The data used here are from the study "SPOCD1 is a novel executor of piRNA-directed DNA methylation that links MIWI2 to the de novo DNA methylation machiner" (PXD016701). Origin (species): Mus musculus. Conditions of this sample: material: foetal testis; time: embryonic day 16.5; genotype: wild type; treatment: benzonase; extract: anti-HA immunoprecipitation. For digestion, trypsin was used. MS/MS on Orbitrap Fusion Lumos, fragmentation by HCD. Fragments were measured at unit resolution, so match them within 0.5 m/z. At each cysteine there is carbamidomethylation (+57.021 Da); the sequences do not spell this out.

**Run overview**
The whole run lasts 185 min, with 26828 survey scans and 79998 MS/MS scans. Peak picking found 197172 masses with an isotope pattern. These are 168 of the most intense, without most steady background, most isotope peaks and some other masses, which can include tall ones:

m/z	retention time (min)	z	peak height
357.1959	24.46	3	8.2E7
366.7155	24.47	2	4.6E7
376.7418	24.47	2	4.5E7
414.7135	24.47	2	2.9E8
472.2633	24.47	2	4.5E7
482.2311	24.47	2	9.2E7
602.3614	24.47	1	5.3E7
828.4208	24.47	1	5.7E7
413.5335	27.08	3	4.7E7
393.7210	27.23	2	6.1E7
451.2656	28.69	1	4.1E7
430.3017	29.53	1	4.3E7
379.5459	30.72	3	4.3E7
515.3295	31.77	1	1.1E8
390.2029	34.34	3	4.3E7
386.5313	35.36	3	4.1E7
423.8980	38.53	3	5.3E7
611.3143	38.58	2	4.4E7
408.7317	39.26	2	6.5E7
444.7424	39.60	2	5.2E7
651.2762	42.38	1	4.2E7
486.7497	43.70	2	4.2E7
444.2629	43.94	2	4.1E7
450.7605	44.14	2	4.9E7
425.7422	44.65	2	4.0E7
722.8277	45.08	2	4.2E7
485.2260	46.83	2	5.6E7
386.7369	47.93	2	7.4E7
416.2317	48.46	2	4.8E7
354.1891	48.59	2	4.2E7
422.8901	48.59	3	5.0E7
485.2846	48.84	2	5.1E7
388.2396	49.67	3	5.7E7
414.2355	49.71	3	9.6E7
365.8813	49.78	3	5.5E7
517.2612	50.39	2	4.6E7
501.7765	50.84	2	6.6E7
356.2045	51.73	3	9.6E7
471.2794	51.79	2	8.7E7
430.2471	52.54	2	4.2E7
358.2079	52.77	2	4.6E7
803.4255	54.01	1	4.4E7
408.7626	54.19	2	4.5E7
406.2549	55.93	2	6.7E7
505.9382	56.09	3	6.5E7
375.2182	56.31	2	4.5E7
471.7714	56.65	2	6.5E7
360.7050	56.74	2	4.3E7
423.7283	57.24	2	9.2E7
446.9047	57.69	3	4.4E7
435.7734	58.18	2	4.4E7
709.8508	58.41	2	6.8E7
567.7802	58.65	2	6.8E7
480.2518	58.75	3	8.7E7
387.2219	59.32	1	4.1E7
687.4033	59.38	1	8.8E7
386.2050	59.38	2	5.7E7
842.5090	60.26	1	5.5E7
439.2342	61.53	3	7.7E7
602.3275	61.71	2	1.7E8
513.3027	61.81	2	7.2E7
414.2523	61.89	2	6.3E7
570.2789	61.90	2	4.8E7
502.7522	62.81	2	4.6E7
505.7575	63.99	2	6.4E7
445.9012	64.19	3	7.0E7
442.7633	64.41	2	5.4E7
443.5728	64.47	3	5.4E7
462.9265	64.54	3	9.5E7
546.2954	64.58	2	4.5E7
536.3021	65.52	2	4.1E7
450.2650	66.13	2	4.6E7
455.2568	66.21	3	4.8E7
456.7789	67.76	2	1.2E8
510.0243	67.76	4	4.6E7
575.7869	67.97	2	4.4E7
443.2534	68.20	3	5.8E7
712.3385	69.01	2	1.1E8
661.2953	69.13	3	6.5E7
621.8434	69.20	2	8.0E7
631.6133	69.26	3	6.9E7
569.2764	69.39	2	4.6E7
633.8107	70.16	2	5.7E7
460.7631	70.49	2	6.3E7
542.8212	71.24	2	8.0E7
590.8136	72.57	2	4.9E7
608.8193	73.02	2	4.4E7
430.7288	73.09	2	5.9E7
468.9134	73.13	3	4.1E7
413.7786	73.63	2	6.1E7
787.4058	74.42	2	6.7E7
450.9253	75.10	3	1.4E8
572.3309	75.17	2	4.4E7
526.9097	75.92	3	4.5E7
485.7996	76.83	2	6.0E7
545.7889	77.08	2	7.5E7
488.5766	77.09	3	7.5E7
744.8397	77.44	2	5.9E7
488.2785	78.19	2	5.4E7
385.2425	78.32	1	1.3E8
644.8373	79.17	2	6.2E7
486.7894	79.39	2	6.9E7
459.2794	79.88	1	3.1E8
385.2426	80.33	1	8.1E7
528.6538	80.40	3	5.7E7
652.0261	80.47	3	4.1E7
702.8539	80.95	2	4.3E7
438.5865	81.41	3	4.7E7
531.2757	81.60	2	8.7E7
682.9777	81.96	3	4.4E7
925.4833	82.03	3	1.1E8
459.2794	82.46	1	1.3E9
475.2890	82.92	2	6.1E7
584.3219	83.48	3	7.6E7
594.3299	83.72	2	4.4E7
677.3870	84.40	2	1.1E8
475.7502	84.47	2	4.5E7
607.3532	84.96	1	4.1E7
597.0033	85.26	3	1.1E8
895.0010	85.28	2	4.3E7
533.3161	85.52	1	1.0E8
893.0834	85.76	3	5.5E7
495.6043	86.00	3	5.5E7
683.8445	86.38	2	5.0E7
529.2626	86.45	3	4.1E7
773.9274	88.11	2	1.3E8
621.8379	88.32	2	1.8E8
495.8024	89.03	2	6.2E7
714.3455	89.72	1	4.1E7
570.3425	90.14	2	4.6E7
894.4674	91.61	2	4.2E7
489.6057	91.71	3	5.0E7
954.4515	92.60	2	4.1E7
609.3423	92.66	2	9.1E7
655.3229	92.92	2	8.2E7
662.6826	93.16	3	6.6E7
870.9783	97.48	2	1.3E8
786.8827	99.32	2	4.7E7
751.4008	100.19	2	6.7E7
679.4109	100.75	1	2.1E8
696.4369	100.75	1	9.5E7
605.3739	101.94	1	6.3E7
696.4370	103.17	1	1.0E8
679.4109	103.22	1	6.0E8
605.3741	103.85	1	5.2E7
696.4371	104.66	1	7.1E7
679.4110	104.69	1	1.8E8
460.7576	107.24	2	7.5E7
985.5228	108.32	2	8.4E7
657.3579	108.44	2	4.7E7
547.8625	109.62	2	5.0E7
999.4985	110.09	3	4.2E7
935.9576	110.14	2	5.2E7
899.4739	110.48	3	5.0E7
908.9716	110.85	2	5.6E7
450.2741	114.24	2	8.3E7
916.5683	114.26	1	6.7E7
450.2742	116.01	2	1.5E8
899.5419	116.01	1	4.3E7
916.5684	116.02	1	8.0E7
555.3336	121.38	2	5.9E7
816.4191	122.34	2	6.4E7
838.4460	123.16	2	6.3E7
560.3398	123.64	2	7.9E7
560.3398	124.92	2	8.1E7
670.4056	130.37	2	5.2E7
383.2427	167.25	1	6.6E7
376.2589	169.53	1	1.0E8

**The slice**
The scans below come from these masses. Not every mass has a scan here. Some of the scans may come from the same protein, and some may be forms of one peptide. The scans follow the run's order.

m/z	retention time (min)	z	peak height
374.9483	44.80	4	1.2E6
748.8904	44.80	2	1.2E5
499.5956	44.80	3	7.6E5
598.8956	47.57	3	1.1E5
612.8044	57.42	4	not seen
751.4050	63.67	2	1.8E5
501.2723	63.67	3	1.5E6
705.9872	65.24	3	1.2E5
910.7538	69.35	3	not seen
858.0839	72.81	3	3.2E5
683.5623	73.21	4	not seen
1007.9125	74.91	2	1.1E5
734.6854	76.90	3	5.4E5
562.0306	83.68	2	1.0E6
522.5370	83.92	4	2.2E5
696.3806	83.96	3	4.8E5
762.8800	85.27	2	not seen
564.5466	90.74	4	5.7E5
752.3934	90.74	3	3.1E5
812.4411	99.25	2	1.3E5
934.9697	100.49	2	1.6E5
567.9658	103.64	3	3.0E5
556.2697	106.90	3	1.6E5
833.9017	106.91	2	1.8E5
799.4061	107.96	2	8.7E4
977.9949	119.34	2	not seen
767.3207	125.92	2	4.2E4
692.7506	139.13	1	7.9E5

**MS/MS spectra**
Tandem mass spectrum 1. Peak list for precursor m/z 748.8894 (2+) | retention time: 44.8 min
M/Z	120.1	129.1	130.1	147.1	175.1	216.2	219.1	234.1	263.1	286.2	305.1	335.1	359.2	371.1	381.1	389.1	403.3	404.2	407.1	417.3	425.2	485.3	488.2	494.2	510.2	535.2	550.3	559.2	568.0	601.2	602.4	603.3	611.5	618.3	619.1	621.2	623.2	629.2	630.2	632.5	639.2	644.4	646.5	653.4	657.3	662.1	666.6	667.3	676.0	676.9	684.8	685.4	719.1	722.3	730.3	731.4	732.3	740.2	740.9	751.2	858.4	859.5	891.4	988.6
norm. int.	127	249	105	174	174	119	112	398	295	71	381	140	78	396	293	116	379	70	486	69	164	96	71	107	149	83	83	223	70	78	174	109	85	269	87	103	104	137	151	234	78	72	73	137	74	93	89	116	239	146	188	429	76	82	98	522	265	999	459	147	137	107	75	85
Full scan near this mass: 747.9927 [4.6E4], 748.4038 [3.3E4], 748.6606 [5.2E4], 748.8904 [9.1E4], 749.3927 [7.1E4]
Candidate: VFRPETKEEFSK
Est. probability: 99%
Fragment annotation: 120.1 -> immonium F; 129.1 -> y1-H2O; 147.1 -> y1; 219.1 -> a2; 234.1 -> y2; 381.1 -> y3; 403.3 -> b3; 404.2 -> b3 13C; 494.2 -> b8^2; 510.2 -> y4; 601.2 -> a5; 621.2 -> y5-H2O; 629.2 -> b5; 632.5 -> b10^2; 639.2 -> y5; 676.0 -> b11^2; 730.3 -> b6; 740.2 -> precursor-H2O^2; 858.4 -> b7

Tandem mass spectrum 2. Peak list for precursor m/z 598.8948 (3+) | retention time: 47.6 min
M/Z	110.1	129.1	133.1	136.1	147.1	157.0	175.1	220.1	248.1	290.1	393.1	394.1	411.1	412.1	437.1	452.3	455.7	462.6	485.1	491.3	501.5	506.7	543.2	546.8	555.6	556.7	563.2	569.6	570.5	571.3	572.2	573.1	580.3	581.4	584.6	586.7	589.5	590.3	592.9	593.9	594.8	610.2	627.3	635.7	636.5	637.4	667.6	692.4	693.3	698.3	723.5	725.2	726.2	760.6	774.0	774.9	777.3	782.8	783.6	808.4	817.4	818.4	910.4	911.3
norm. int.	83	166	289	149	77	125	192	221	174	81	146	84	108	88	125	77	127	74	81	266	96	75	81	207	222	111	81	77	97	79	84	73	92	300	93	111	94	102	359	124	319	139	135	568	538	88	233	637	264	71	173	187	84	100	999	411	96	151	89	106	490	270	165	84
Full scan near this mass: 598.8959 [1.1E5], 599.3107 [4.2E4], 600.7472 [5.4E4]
Candidate: CSYLCEAGKDCCDR isolated at M+1
Est. probability: 99%
Fragment annotation: 133.1 -> a1; 136.1 -> immonium Y; 157.0 -> y1-H2O; 175.1 -> y1; 220.1 -> a2; 248.1 -> b2; 290.1 -> y2; 393.1 -> b3-H2O; 411.1 -> b3; 455.7 -> y7^2; 491.3 -> y8^2; 555.6 -> y9^2; 610.2 -> y4; 635.7 -> y10^2; 692.4 -> y11^2; 725.2 -> y5; 726.2 -> y5 13C; 774.0 -> y12^2; 817.4 -> y13^2; 910.4 -> y7; 911.3 -> y7 13C

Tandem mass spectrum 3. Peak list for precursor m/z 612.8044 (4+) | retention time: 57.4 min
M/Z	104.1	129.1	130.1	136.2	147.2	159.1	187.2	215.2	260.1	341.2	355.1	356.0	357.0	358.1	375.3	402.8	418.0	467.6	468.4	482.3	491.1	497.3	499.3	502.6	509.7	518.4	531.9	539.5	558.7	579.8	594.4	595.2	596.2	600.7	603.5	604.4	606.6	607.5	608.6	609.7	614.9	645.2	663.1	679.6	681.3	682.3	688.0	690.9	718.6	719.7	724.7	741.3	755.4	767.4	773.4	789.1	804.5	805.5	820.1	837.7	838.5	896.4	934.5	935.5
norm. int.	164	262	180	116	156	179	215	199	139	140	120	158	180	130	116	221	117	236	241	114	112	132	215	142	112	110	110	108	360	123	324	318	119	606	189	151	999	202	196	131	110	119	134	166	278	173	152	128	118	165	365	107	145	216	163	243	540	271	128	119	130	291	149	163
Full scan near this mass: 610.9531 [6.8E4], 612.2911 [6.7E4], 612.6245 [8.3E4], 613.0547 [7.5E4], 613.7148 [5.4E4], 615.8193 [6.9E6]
Candidate: MQQQEQKEQAQWTPTKFPSK
Est. probability: 99%
Fragment annotation: 104.1 -> immonium M; 129.1 -> y1-H2O; 147.2 -> y1; 159.1 -> immonium W; 260.1 -> b2; 579.8 -> b9^2; 606.6 -> y5 or b10-H2O^2; 645.2 -> b5; 679.6 -> b11^2; 773.4 -> b6; 804.5 -> y7; 805.5 -> y7 13C; 838.5 -> y14^2

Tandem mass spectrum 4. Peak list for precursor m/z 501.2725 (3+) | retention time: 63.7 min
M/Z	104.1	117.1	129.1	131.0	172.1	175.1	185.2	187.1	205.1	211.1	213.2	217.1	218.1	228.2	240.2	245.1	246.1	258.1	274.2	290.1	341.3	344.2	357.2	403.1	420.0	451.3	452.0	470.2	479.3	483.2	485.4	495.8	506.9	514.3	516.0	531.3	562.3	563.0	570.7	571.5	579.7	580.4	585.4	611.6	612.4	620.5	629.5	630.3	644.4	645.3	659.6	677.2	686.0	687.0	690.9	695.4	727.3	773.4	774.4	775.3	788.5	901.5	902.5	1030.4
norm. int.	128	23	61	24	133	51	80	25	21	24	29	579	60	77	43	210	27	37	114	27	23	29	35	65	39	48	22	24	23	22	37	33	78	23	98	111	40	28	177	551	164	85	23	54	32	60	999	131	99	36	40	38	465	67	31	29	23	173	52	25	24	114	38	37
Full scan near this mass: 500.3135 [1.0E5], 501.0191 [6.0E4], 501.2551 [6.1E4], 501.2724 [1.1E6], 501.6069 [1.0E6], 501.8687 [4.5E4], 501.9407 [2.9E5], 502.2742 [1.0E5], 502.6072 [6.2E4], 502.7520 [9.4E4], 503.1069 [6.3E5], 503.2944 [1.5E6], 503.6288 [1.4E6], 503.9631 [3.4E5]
Candidate: MLVQEKELQEVR
Est. probability: 99%
Fragment annotation: 104.1 -> immonium M; 175.1 -> y1; 217.1 -> a2; 245.1 -> b2; 274.2 -> y2; 344.2 -> b3; 403.1 -> y3; 451.3 -> y7^2; 516.0 -> y8^2; 531.3 -> y4; 570.7 -> y9-H2O^2; 579.7 -> y9^2; 629.5 -> y10^2; 644.4 -> y5; 645.3 -> y5 13C; 686.0 -> y11^2; 773.4 -> y6; 774.4 -> y6 13C; 901.5 -> y7; 902.5 -> y7 13C; 1030.4 -> y8

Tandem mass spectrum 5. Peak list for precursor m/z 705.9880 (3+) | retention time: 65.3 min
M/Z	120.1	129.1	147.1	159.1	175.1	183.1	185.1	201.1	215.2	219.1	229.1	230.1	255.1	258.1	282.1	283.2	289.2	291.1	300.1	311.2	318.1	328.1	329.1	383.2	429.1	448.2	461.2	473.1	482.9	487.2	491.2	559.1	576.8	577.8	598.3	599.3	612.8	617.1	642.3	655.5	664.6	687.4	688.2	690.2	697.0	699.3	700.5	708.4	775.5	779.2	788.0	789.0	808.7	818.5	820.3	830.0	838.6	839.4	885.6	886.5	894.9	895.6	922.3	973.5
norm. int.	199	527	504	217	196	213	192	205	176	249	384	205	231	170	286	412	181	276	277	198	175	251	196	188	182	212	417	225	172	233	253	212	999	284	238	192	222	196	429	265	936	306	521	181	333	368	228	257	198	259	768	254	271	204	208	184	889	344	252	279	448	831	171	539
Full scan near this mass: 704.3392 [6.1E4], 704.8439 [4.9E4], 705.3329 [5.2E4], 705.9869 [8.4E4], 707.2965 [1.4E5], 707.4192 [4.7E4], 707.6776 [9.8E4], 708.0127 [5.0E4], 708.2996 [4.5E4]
Candidate: GNGVITCSPDETWTHTNAR
Est. probability: 99%
Fragment annotation: 159.1 -> immonium W; 175.1 -> y1; 201.1 -> a3; 229.1 -> b3; 311.2 -> b4-NH3; 328.1 -> b4; 461.2 -> y4; 598.3 -> y5; 664.6 -> y11^2; 687.4 -> y18^3; 699.3 -> y6; 788.0 -> y13^2; 838.6 -> y14^2; 885.6 -> y7; 886.5 -> b9; 894.9 -> y15^2

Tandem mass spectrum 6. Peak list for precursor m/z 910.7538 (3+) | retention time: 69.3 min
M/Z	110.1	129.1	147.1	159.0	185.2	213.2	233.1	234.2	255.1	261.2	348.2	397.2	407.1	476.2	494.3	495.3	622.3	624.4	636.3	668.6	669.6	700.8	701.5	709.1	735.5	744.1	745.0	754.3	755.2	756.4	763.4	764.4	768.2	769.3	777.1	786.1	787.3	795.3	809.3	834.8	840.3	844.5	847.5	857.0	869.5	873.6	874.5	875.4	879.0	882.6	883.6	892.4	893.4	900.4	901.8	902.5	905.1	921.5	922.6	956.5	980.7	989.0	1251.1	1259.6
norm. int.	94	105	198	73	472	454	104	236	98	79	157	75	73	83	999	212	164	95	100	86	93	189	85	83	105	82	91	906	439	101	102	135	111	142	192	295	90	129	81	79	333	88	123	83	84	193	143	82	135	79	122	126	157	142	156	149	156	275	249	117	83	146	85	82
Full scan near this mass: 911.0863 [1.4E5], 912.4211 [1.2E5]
Candidate: IVLNGHEEQNHESTWSDPYPYSK
Est. probability: 99%
Fragment annotation: 110.1 -> immonium H; 129.1 -> y1-H2O; 147.1 -> y1; 159.0 -> immonium W; 185.2 -> a2; 213.2 -> b2; 234.2 -> y2; 397.2 -> y3; 476.2 -> y4-H2O; 494.3 -> y4; 495.3 -> y4 13C; 622.3 -> y10^2; 636.3 -> b11^2; 700.8 -> b12^2; 735.5 -> b13-H2O^2 or a7; 754.3 -> y6; 755.2 -> y6 13C; 763.4 -> b7; 764.4 -> y19^3; 786.1 -> b14-H2O^2; 840.3 -> y21^3; 869.5 -> y7; 879.0 -> b15-H2O^2; 892.4 -> b8; 905.1 -> precursor-H2O^3; 956.5 -> y8; 989.0 -> b17^2; 1259.6 -> y21^2

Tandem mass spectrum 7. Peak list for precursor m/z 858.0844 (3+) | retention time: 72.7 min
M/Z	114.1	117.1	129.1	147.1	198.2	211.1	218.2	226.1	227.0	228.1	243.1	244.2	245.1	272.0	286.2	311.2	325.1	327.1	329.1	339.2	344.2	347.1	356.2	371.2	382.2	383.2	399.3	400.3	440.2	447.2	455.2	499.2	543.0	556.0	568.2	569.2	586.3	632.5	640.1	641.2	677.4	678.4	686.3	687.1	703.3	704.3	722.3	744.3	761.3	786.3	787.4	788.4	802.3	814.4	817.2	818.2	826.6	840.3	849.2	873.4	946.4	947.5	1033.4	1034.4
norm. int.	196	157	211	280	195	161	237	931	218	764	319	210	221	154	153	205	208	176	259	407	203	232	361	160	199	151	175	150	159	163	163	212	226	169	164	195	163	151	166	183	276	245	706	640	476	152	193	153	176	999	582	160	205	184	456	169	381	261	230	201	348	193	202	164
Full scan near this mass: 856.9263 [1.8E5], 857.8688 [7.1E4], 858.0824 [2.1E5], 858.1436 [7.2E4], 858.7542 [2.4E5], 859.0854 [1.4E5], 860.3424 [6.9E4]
Candidate: VQTAVCKDVEAPQISCPNDIEAK
Est. probability: 99%
Fragment annotation: 129.1 -> y1-H2O; 147.1 -> y1; 218.2 -> y2; 228.1 -> b2; 311.2 -> b3-H2O; 329.1 -> b3; 347.1 -> y3; 382.2 -> b4-H2O; 499.2 -> b5; 686.3 -> y12^2; 722.3 -> y13^2; 786.3 -> y7; 946.4 -> y8; 947.5 -> y8 13C; 1033.4 -> y9; 1034.4 -> y9 13C

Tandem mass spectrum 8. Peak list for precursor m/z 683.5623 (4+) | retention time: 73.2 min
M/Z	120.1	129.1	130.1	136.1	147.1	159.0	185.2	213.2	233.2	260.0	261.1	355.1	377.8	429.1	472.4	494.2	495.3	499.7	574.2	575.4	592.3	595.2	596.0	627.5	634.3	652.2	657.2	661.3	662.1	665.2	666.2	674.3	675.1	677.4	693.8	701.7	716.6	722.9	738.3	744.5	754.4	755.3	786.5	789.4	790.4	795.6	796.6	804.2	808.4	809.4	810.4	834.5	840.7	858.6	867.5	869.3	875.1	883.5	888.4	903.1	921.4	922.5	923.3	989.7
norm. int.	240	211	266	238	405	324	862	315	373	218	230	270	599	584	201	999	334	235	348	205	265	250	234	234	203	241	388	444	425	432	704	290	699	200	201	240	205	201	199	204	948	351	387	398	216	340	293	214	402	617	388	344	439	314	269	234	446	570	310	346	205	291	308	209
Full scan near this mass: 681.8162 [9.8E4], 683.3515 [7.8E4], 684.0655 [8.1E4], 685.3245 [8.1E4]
Compared with scan 6, the neutral mass is about 0.98 Da heavier. Shared peaks include scan 6's b2, y1, y4, y6, y7 and y21^3.
Candidate: IVLN[Deamidated]GHEEQNHESTWSDPYPYSK
Est. probability: 55%
Alternatives: IVLNGHEEQN[Deamidated]HESTWSDPYPYSK, probability 30%; IVLNGHEEQ[Deamidated]NHESTWSDPYPYSK, probability 5%
Fragment annotation (best match): 129.1 -> y1-H2O; 130.1 -> y1-NH3; 136.1 -> immonium Y; 147.1 -> y1; 159.0 -> immonium W; 185.2 -> a2; 213.2 -> b2; 494.2 -> y4; 495.3 -> y4 13C; 657.2 -> y5; 666.2 -> y11^2; 701.7 -> b12^2; 754.4 -> y6; 755.3 -> y6 13C; 795.6 -> b14^2; 840.7 -> y21^3; 869.3 -> y7; 888.4 -> b15^2; 989.7 -> b17^2

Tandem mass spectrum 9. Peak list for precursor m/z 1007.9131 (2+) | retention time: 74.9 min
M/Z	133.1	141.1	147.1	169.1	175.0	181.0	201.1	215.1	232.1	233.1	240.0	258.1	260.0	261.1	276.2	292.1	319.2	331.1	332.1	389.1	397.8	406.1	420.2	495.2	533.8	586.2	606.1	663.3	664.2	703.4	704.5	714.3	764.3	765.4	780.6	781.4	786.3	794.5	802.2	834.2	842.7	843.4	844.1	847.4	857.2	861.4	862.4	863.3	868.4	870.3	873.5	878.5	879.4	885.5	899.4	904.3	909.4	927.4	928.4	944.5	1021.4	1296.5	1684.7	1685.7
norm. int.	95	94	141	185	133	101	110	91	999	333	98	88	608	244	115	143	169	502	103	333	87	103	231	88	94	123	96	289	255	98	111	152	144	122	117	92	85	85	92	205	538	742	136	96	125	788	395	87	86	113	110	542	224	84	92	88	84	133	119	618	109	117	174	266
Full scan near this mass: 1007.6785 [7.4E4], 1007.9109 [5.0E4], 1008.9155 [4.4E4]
Candidate: CVAPYQCDCPTGWTGSR
Est. probability: 99%
Fragment annotation: 133.1 -> a1; 175.0 -> y1; 232.1 -> a2; 260.0 -> b2; 319.2 -> y3; 331.1 -> b3; 420.2 -> y4; 606.1 -> y5; 663.3 -> y6; 764.3 -> y7; 794.5 -> y13^2; 842.7 -> y14^2; 861.4 -> y8; 862.4 -> y8 13C; 878.5 -> y15^2; 1021.4 -> y9; 1296.5 -> y11; 1684.7 -> y14

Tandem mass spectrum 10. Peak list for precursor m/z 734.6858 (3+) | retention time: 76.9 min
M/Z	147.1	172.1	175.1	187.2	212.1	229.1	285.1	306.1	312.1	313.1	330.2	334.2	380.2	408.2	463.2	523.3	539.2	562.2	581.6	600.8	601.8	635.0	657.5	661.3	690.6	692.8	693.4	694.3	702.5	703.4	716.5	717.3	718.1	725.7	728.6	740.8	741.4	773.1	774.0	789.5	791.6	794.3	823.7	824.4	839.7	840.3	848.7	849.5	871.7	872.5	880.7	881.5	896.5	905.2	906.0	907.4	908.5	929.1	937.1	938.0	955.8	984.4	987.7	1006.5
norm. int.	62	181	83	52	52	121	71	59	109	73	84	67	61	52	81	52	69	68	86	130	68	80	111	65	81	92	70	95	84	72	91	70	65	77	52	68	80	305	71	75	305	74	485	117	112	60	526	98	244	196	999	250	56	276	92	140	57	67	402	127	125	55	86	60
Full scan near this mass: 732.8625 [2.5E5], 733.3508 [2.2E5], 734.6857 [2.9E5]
Candidate: NGGTLNTCALRPM[Oxidation]YIYGER
Est. probability: 99%
Fragment annotation: 172.1 -> b2; 175.1 -> y1; 212.1 -> b3-NH3; 229.1 -> b3; 312.1 -> b4-H2O; 330.2 -> b4; 539.2 -> b6-H2O; 600.8 -> y9^2; 657.5 -> y10^2; 692.8 -> y11^2 or b13-H2O^2; 773.1 -> y12^2; 823.7 -> y13^2; 880.7 -> y14^2; 937.1 -> y15^2; 987.7 -> y16^2

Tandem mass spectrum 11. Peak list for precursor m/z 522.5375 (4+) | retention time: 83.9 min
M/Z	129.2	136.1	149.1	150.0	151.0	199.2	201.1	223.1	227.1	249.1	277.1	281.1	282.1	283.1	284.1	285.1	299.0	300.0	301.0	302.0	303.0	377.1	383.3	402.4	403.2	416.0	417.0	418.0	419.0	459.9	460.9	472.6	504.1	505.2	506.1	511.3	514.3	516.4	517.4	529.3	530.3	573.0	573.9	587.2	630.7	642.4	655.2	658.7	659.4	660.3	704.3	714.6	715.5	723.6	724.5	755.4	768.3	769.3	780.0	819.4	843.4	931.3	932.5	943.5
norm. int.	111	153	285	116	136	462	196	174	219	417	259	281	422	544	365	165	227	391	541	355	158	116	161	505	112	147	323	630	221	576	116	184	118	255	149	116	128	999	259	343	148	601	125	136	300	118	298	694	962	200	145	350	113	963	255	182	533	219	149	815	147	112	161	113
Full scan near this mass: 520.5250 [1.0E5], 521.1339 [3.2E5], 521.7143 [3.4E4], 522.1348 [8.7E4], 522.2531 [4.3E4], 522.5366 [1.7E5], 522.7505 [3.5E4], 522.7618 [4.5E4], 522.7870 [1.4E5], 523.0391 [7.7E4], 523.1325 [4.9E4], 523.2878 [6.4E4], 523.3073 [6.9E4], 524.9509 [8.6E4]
Candidate: TKVTVLEGDILDAQCLRR
Est. probability: 98%
Fragment annotation: 301.0 -> a3; 459.9 -> y7^2; 472.6 -> b9^2; 511.3 -> b5-H2O; 516.4 -> y8^2; 529.3 -> b5; 530.3 -> b5 13C; 573.0 -> y9^2; 587.2 -> y15^3 or y4-NH3; 630.7 -> y10^2; 642.4 -> b6; 658.7 -> y11^2; 723.6 -> y12^2; 780.0 -> y13^2; 943.5 -> b9

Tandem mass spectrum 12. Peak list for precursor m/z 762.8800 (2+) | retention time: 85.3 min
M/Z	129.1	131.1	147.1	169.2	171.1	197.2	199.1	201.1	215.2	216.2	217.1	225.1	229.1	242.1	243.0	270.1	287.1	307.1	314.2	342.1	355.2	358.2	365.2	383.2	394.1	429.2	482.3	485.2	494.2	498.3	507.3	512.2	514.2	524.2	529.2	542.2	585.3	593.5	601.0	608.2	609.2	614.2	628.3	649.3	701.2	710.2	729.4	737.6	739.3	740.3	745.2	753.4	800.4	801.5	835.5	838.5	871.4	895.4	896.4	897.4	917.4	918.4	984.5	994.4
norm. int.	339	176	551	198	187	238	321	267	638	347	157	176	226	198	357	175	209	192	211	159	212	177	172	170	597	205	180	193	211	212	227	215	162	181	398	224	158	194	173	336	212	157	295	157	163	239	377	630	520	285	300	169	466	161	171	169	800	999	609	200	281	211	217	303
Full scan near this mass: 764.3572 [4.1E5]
Candidate: ELASEVGVMTISCK isolated at M+1
Est. probability: 99%
Fragment annotation: 129.1 -> y1-H2O; 147.1 -> y1; 215.2 -> a2; 225.1 -> b2-H2O; 243.0 -> b2; 307.1 -> y2; 314.2 -> b3; 383.2 -> b4-H2O; 394.1 -> y3; 507.3 -> y4; 512.2 -> b5-H2O; 608.2 -> y5; 739.3 -> y6; 740.3 -> y6 13C; 753.4 -> precursor-H2O^2; 838.5 -> y7; 895.4 -> y8; 896.4 -> y8 13C; 994.4 -> y9

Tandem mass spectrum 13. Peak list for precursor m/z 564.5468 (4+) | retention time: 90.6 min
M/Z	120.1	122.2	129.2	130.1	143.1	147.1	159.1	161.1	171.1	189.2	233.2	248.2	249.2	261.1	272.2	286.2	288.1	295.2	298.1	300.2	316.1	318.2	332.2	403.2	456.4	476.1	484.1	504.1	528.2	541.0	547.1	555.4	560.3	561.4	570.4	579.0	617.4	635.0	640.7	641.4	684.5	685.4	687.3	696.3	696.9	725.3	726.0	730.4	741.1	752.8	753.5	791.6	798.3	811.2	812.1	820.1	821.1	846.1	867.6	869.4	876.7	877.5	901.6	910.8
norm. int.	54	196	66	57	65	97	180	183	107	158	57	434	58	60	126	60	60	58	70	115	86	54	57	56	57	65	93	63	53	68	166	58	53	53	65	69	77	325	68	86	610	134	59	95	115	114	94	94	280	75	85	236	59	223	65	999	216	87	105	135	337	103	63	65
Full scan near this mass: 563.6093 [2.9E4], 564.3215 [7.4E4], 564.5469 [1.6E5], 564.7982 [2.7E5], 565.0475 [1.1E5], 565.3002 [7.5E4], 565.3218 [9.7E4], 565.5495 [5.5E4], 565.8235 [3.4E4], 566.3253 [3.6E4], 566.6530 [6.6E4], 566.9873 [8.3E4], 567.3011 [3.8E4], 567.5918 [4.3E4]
Candidate: TSEWIGTIVEQHREILDTK
Est. probability: 99%
Fragment annotation: 129.2 -> y1-H2O; 147.1 -> y1; 159.1 -> immonium W; 161.1 -> a2; 171.1 -> b2-H2O; 189.2 -> b2; 248.2 -> y2; 295.2 -> y5^2; 300.2 -> b3-H2O; 318.2 -> b3; 504.1 -> b4; 547.1 -> y14^3; 570.4 -> y9^2; 617.4 -> b5; 635.0 -> y10^2; 684.5 -> y11^2; 741.1 -> y12^2; 791.6 -> y13^2; 811.2 -> y14-H2O^2; 820.1 -> y14^2; 867.6 -> y15-H2O^2; 876.7 -> y15^2

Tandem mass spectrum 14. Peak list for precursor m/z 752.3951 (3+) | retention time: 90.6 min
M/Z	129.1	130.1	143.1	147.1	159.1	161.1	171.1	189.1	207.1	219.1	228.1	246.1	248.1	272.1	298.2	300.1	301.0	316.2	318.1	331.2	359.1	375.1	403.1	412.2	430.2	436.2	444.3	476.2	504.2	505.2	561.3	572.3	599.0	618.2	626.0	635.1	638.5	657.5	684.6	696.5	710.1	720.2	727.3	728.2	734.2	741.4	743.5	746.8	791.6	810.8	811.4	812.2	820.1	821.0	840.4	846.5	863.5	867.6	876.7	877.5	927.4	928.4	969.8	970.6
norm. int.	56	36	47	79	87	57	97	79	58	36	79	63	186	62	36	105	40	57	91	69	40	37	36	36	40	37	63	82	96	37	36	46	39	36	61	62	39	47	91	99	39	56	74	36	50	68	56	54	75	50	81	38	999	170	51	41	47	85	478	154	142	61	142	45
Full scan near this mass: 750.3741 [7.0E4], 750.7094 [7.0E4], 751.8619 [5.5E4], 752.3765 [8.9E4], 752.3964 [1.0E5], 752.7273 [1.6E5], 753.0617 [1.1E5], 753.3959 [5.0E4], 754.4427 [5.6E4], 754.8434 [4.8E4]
The same neutral mass as scan 13, at another charge and at about the same time. Recurring here: that scan's b3, b4, y1, y2, y11^2, y13^2, y14^2 and y15^2.
Candidate: TSEWIGTIVEQHREILDTK
Est. probability: 99%
Fragment annotation: 129.1 -> y1-H2O; 147.1 -> y1; 159.1 -> immonium W; 161.1 -> a2; 171.1 -> b2-H2O; 189.1 -> b2; 248.1 -> y2; 300.1 -> b3-H2O; 318.1 -> b3; 476.2 -> y4 or a4; 504.2 -> b4; 505.2 -> b4 13C; 572.3 -> y5-NH3; 684.6 -> y11^2; 791.6 -> y13^2; 811.4 -> y14-NH3^2 or y14-H2O^2; 820.1 -> y14^2; 867.6 -> y15-H2O^2; 876.7 -> y15^2; 969.8 -> y16^2

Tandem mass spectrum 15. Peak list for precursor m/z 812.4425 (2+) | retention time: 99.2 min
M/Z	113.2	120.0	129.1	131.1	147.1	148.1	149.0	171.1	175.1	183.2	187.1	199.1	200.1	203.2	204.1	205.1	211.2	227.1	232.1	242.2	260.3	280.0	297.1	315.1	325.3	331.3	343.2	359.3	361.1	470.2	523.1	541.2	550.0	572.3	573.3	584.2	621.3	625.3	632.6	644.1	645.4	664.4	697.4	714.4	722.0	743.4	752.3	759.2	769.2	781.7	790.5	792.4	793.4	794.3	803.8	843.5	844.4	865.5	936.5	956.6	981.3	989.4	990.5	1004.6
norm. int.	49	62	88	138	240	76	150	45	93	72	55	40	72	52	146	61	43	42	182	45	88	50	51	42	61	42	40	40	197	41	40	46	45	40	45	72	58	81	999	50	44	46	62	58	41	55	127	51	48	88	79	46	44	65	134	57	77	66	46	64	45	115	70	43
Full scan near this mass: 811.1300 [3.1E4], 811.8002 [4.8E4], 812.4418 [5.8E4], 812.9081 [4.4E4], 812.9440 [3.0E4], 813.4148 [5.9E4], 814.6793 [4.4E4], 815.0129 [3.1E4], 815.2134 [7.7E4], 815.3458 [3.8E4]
Candidate: CAEPPLLENQLVLK
Est. probability: 99%
Fragment annotation: 129.1 -> y1-H2O; 147.1 -> y1; 204.1 -> a2; 232.1 -> b2; 242.2 -> y2-H2O; 260.3 -> y2; 343.2 -> b3-H2O; 359.3 -> y3; 361.1 -> b3; 632.6 -> y11^2; 714.4 -> y6; 843.5 -> y7; 956.6 -> y8

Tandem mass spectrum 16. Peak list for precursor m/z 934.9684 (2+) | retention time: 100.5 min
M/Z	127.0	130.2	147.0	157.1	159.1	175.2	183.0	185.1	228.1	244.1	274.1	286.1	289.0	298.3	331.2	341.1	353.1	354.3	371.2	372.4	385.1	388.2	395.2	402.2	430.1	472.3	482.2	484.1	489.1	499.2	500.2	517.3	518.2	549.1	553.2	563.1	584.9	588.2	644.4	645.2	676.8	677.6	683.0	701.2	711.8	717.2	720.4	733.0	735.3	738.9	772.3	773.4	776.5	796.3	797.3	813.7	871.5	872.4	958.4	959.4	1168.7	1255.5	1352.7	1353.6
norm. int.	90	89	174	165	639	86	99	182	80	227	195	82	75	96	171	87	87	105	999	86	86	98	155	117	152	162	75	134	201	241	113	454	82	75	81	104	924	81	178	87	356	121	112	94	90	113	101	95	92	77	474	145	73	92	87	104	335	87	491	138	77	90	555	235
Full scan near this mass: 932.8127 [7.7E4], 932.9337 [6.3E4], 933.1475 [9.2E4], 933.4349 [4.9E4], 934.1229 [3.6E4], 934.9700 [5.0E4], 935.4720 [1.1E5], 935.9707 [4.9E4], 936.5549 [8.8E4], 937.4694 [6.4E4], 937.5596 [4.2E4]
Candidate: GGEWSPSPLSVQCIPVR
Est. probability: 99%
Fragment annotation: 157.1 -> y1-H2O; 159.1 -> immonium W; 175.2 -> y1; 244.1 -> b3; 274.1 -> y2; 353.1 -> y3-H2O; 371.2 -> y3; 372.4 -> y3 13C; 402.2 -> a4; 430.1 -> b4; 484.1 -> y4; 489.1 -> a5; 499.2 -> b5-H2O; 517.3 -> b5; 518.2 -> b5 13C; 584.9 -> y10^2; 644.4 -> y5; 645.2 -> y5 13C; 676.8 -> y12^2; 701.2 -> b7; 720.4 -> y13^2; 772.3 -> y6; 773.4 -> y6 13C; 813.7 -> y14^2; 871.5 -> y7; 872.4 -> y7 13C; 958.4 -> y8; 959.4 -> y8 13C; 1168.7 -> y10; 1255.5 -> y11; 1352.7 -> y12; 1353.6 -> y12 13C

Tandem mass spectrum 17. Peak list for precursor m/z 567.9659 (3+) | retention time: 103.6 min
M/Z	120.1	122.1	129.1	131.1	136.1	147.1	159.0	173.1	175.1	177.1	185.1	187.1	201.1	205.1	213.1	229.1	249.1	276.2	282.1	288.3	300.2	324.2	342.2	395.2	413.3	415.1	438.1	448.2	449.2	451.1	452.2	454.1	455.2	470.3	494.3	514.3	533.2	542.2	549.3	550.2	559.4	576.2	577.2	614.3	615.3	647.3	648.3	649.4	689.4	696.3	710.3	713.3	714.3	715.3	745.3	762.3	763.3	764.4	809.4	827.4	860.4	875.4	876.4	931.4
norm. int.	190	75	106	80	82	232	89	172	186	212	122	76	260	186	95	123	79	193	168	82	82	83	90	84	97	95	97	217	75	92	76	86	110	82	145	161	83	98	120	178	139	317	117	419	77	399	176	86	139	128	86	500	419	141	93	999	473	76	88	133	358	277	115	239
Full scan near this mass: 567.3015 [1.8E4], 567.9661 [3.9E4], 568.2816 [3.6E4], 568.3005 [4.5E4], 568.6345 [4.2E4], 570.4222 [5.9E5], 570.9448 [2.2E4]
Candidate: VTVLEGDILDAQCLR
Est. probability: 99%
Fragment annotation: 173.1 -> a2; 175.1 -> y1; 201.1 -> b2; 282.1 -> b3-H2O; 288.3 -> y2; 300.2 -> b3; 324.2 -> y5^2; 395.2 -> b4-H2O; 413.3 -> b4; 448.2 -> y3; 449.2 -> y3 13C; 514.3 -> a5; 542.2 -> b5; 576.2 -> y4; 577.2 -> y4 13C; 647.3 -> y5; 648.3 -> y5 13C; 696.3 -> b7-H2O; 745.3 -> y6-NH3; 762.3 -> y6; 763.3 -> y6 13C; 809.4 -> b8-H2O; 827.4 -> b8; 875.4 -> y7; 876.4 -> y7 13C

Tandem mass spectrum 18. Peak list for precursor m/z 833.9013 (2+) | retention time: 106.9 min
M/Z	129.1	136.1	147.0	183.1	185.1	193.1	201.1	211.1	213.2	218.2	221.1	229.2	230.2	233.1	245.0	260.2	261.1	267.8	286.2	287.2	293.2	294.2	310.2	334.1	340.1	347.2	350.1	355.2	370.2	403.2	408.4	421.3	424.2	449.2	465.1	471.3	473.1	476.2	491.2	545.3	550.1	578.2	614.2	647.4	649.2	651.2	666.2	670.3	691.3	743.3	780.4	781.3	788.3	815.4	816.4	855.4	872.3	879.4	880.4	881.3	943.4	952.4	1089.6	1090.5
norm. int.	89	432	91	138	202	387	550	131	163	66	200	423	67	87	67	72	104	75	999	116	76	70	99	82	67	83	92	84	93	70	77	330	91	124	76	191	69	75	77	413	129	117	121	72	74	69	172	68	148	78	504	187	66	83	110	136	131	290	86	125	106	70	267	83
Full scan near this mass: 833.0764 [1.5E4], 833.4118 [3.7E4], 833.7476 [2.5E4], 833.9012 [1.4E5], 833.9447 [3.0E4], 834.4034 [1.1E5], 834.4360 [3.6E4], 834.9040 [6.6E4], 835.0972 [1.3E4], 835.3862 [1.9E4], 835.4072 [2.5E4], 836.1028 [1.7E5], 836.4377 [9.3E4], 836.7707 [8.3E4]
Candidate: DLGYEPLVNW[Trp->Kynurenin]EEAK
Est. probability: 90%
Fragment annotation: 129.1 -> y1-H2O; 136.1 -> immonium Y; 147.0 -> y1; 201.1 -> a2; 211.1 -> b2-H2O; 218.2 -> y2; 229.2 -> b2; 286.2 -> b3; 347.2 -> y3; 421.3 -> a4; 449.2 -> b4; 476.2 -> y4; 545.3 -> y9^2; 550.1 -> a5; 578.2 -> b5; 647.4 -> a6; 649.2 -> y5-NH3; 666.2 -> y5; 691.3 -> y11^2; 780.4 -> y6; 781.3 -> y6 13C; 788.3 -> b7; 879.4 -> y7; 880.4 -> y7 13C; 1089.6 -> y9; 1090.5 -> y9 13C

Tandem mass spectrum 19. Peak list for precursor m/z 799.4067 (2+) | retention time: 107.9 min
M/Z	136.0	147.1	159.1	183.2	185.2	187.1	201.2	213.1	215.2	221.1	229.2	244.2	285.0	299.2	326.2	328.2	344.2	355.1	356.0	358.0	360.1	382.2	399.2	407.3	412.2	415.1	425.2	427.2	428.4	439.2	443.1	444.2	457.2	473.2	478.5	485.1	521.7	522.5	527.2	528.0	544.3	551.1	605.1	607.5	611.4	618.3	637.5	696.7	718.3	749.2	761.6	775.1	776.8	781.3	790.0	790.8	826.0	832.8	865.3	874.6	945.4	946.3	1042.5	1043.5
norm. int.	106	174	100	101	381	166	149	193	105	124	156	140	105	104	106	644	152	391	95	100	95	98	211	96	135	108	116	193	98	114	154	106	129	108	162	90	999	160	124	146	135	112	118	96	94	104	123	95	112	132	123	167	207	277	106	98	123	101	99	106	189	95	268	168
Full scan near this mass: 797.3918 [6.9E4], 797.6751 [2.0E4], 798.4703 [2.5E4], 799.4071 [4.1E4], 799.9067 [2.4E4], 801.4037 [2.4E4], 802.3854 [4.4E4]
Candidate: VIDVEPPVIDWCR
Est. probability: 99%
Fragment annotation: 159.1 -> immonium W; 185.2 -> a2; 213.1 -> b2; 328.2 -> b3; 399.2 -> a4; 427.2 -> b4; 473.2 -> y7^2; 521.7 -> y8^2; 618.3 -> y4-H2O; 749.2 -> y5; 945.4 -> y7; 946.3 -> y7 13C; 1042.5 -> y8; 1043.5 -> y8 13C

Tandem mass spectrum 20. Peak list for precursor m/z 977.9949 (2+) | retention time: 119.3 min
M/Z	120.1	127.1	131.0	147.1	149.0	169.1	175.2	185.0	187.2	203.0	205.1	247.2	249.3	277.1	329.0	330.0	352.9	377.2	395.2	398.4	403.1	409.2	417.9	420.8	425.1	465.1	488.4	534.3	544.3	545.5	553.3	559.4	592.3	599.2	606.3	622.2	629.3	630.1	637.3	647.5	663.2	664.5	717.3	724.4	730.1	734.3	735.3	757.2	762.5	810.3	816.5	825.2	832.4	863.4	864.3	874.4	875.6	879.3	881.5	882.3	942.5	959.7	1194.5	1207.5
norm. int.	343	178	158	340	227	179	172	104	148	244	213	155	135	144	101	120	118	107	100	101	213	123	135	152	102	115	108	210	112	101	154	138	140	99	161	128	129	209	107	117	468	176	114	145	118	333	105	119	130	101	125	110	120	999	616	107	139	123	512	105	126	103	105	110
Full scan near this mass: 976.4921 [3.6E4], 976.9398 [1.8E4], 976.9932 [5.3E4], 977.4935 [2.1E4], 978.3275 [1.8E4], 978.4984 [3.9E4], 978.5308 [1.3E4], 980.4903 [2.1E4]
Candidate: LGFTDLNLAEFAGSGSTVR
Est. probability: 99%
Fragment annotation: 120.1 -> immonium F; 175.2 -> y1; 534.3 -> b5; 606.3 -> y6; 629.3 -> b6-H2O; 663.2 -> y7; 717.3 -> y8-NH3; 734.3 -> y8; 735.3 -> y8 13C; 874.4 -> b8; 881.5 -> y9; 882.3 -> y9 13C; 1194.5 -> y12

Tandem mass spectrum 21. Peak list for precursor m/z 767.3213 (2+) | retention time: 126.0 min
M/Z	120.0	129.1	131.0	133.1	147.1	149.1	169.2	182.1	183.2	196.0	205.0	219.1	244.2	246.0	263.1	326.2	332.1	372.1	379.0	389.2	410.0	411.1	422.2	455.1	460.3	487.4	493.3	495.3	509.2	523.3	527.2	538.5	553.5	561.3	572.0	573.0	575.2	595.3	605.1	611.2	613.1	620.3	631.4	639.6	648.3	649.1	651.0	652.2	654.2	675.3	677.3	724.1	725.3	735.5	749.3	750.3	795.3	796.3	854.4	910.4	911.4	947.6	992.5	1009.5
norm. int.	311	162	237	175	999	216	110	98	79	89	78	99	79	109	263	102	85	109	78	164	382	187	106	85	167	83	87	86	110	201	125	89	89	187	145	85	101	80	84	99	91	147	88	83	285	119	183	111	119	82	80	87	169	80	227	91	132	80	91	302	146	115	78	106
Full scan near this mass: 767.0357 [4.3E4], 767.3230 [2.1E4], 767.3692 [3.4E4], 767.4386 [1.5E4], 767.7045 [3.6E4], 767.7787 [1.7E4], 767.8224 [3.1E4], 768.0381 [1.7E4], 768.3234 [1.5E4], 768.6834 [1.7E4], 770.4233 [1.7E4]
Candidate: unassigned

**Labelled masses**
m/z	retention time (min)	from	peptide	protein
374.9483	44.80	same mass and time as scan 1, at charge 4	VFRPETKEEFSK	Hsd3b1
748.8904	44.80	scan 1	VFRPETKEEFSK	Hsd3b1
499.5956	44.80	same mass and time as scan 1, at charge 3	VFRPETKEEFSK	Hsd3b1
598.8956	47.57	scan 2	CSYLCEAGKDCCDR isolated at M+1	Svep1
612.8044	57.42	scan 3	MQQQEQKEQAQWTPTKFPSK	Cep170
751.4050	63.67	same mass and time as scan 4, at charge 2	MLVQEKELQEVR	Hsd3b1
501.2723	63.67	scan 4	MLVQEKELQEVR	Hsd3b1
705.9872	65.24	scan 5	GNGVITCSPDETWTHTNAR	Svep1
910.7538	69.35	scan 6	IVLNGHEEQNHESTWSDPYPYSK	Hsd3b1
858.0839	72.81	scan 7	VQTAVCKDVEAPQISCPNDIEAK	Svep1
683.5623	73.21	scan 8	IVLN[Deamidated]GHEEQNHESTWSDPYPYSK (site uncertain)	Hsd3b1
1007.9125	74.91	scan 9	CVAPYQCDCPTGWTGSR	Svep1
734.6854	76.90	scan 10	NGGTLNTCALRPM[Oxidation]YIYGER	Hsd3b1
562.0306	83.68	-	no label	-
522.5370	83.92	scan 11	TKVTVLEGDILDAQCLRR	Hsd3b1
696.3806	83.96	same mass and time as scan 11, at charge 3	TKVTVLEGDILDAQCLRR	Hsd3b1
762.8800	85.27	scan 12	ELASEVGVMTISCK isolated at M+1	Svep1
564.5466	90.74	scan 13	TSEWIGTIVEQHREILDTK	Hsd3b1
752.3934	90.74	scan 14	TSEWIGTIVEQHREILDTK	Hsd3b1
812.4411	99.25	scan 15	CAEPPLLENQLVLK	Svep1
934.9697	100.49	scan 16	GGEWSPSPLSVQCIPVR	Svep1
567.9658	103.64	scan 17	VTVLEGDILDAQCLR	Hsd3b1
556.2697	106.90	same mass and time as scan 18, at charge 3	DLGYEPLVNW[Trp->Kynurenin]EEAK	Hsd3b1
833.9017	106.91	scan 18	DLGYEPLVNW[Trp->Kynurenin]EEAK	Hsd3b1
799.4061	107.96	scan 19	VIDVEPPVIDWCR	Svep1
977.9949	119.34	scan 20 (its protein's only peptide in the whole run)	LGFTDLNLAEFAGSGSTVR	Eeig1 (rests on one peptide)
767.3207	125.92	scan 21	no label	-
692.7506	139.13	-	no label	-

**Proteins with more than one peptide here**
- Scans 1, 4, 6, 8, 10, 11, 13, 14, 17 and 18: 8 peptides of 3 beta-hydroxysteroid dehydrogenase/Delta 5-->4-isomerase type 1 (Hsd3b1, P24815). These scans cover residues 22-33, 38-49, 54-71, 137-159, 176-194, 337-350 and 353-371 of its 373 residues.
- Scans 2, 5, 7, 9, 12, 15, 16 and 19: 8 peptides of Sushi, von Willebrand factor type A, EGF and pentraxin domain-containing protein 1 (Svep1, A2AVA0). These scans cover residues 278-291, 554-576, 642-654, 2128-2144, 2322-2349, 3388-3406 and 3510-3526 of its 3567 residues.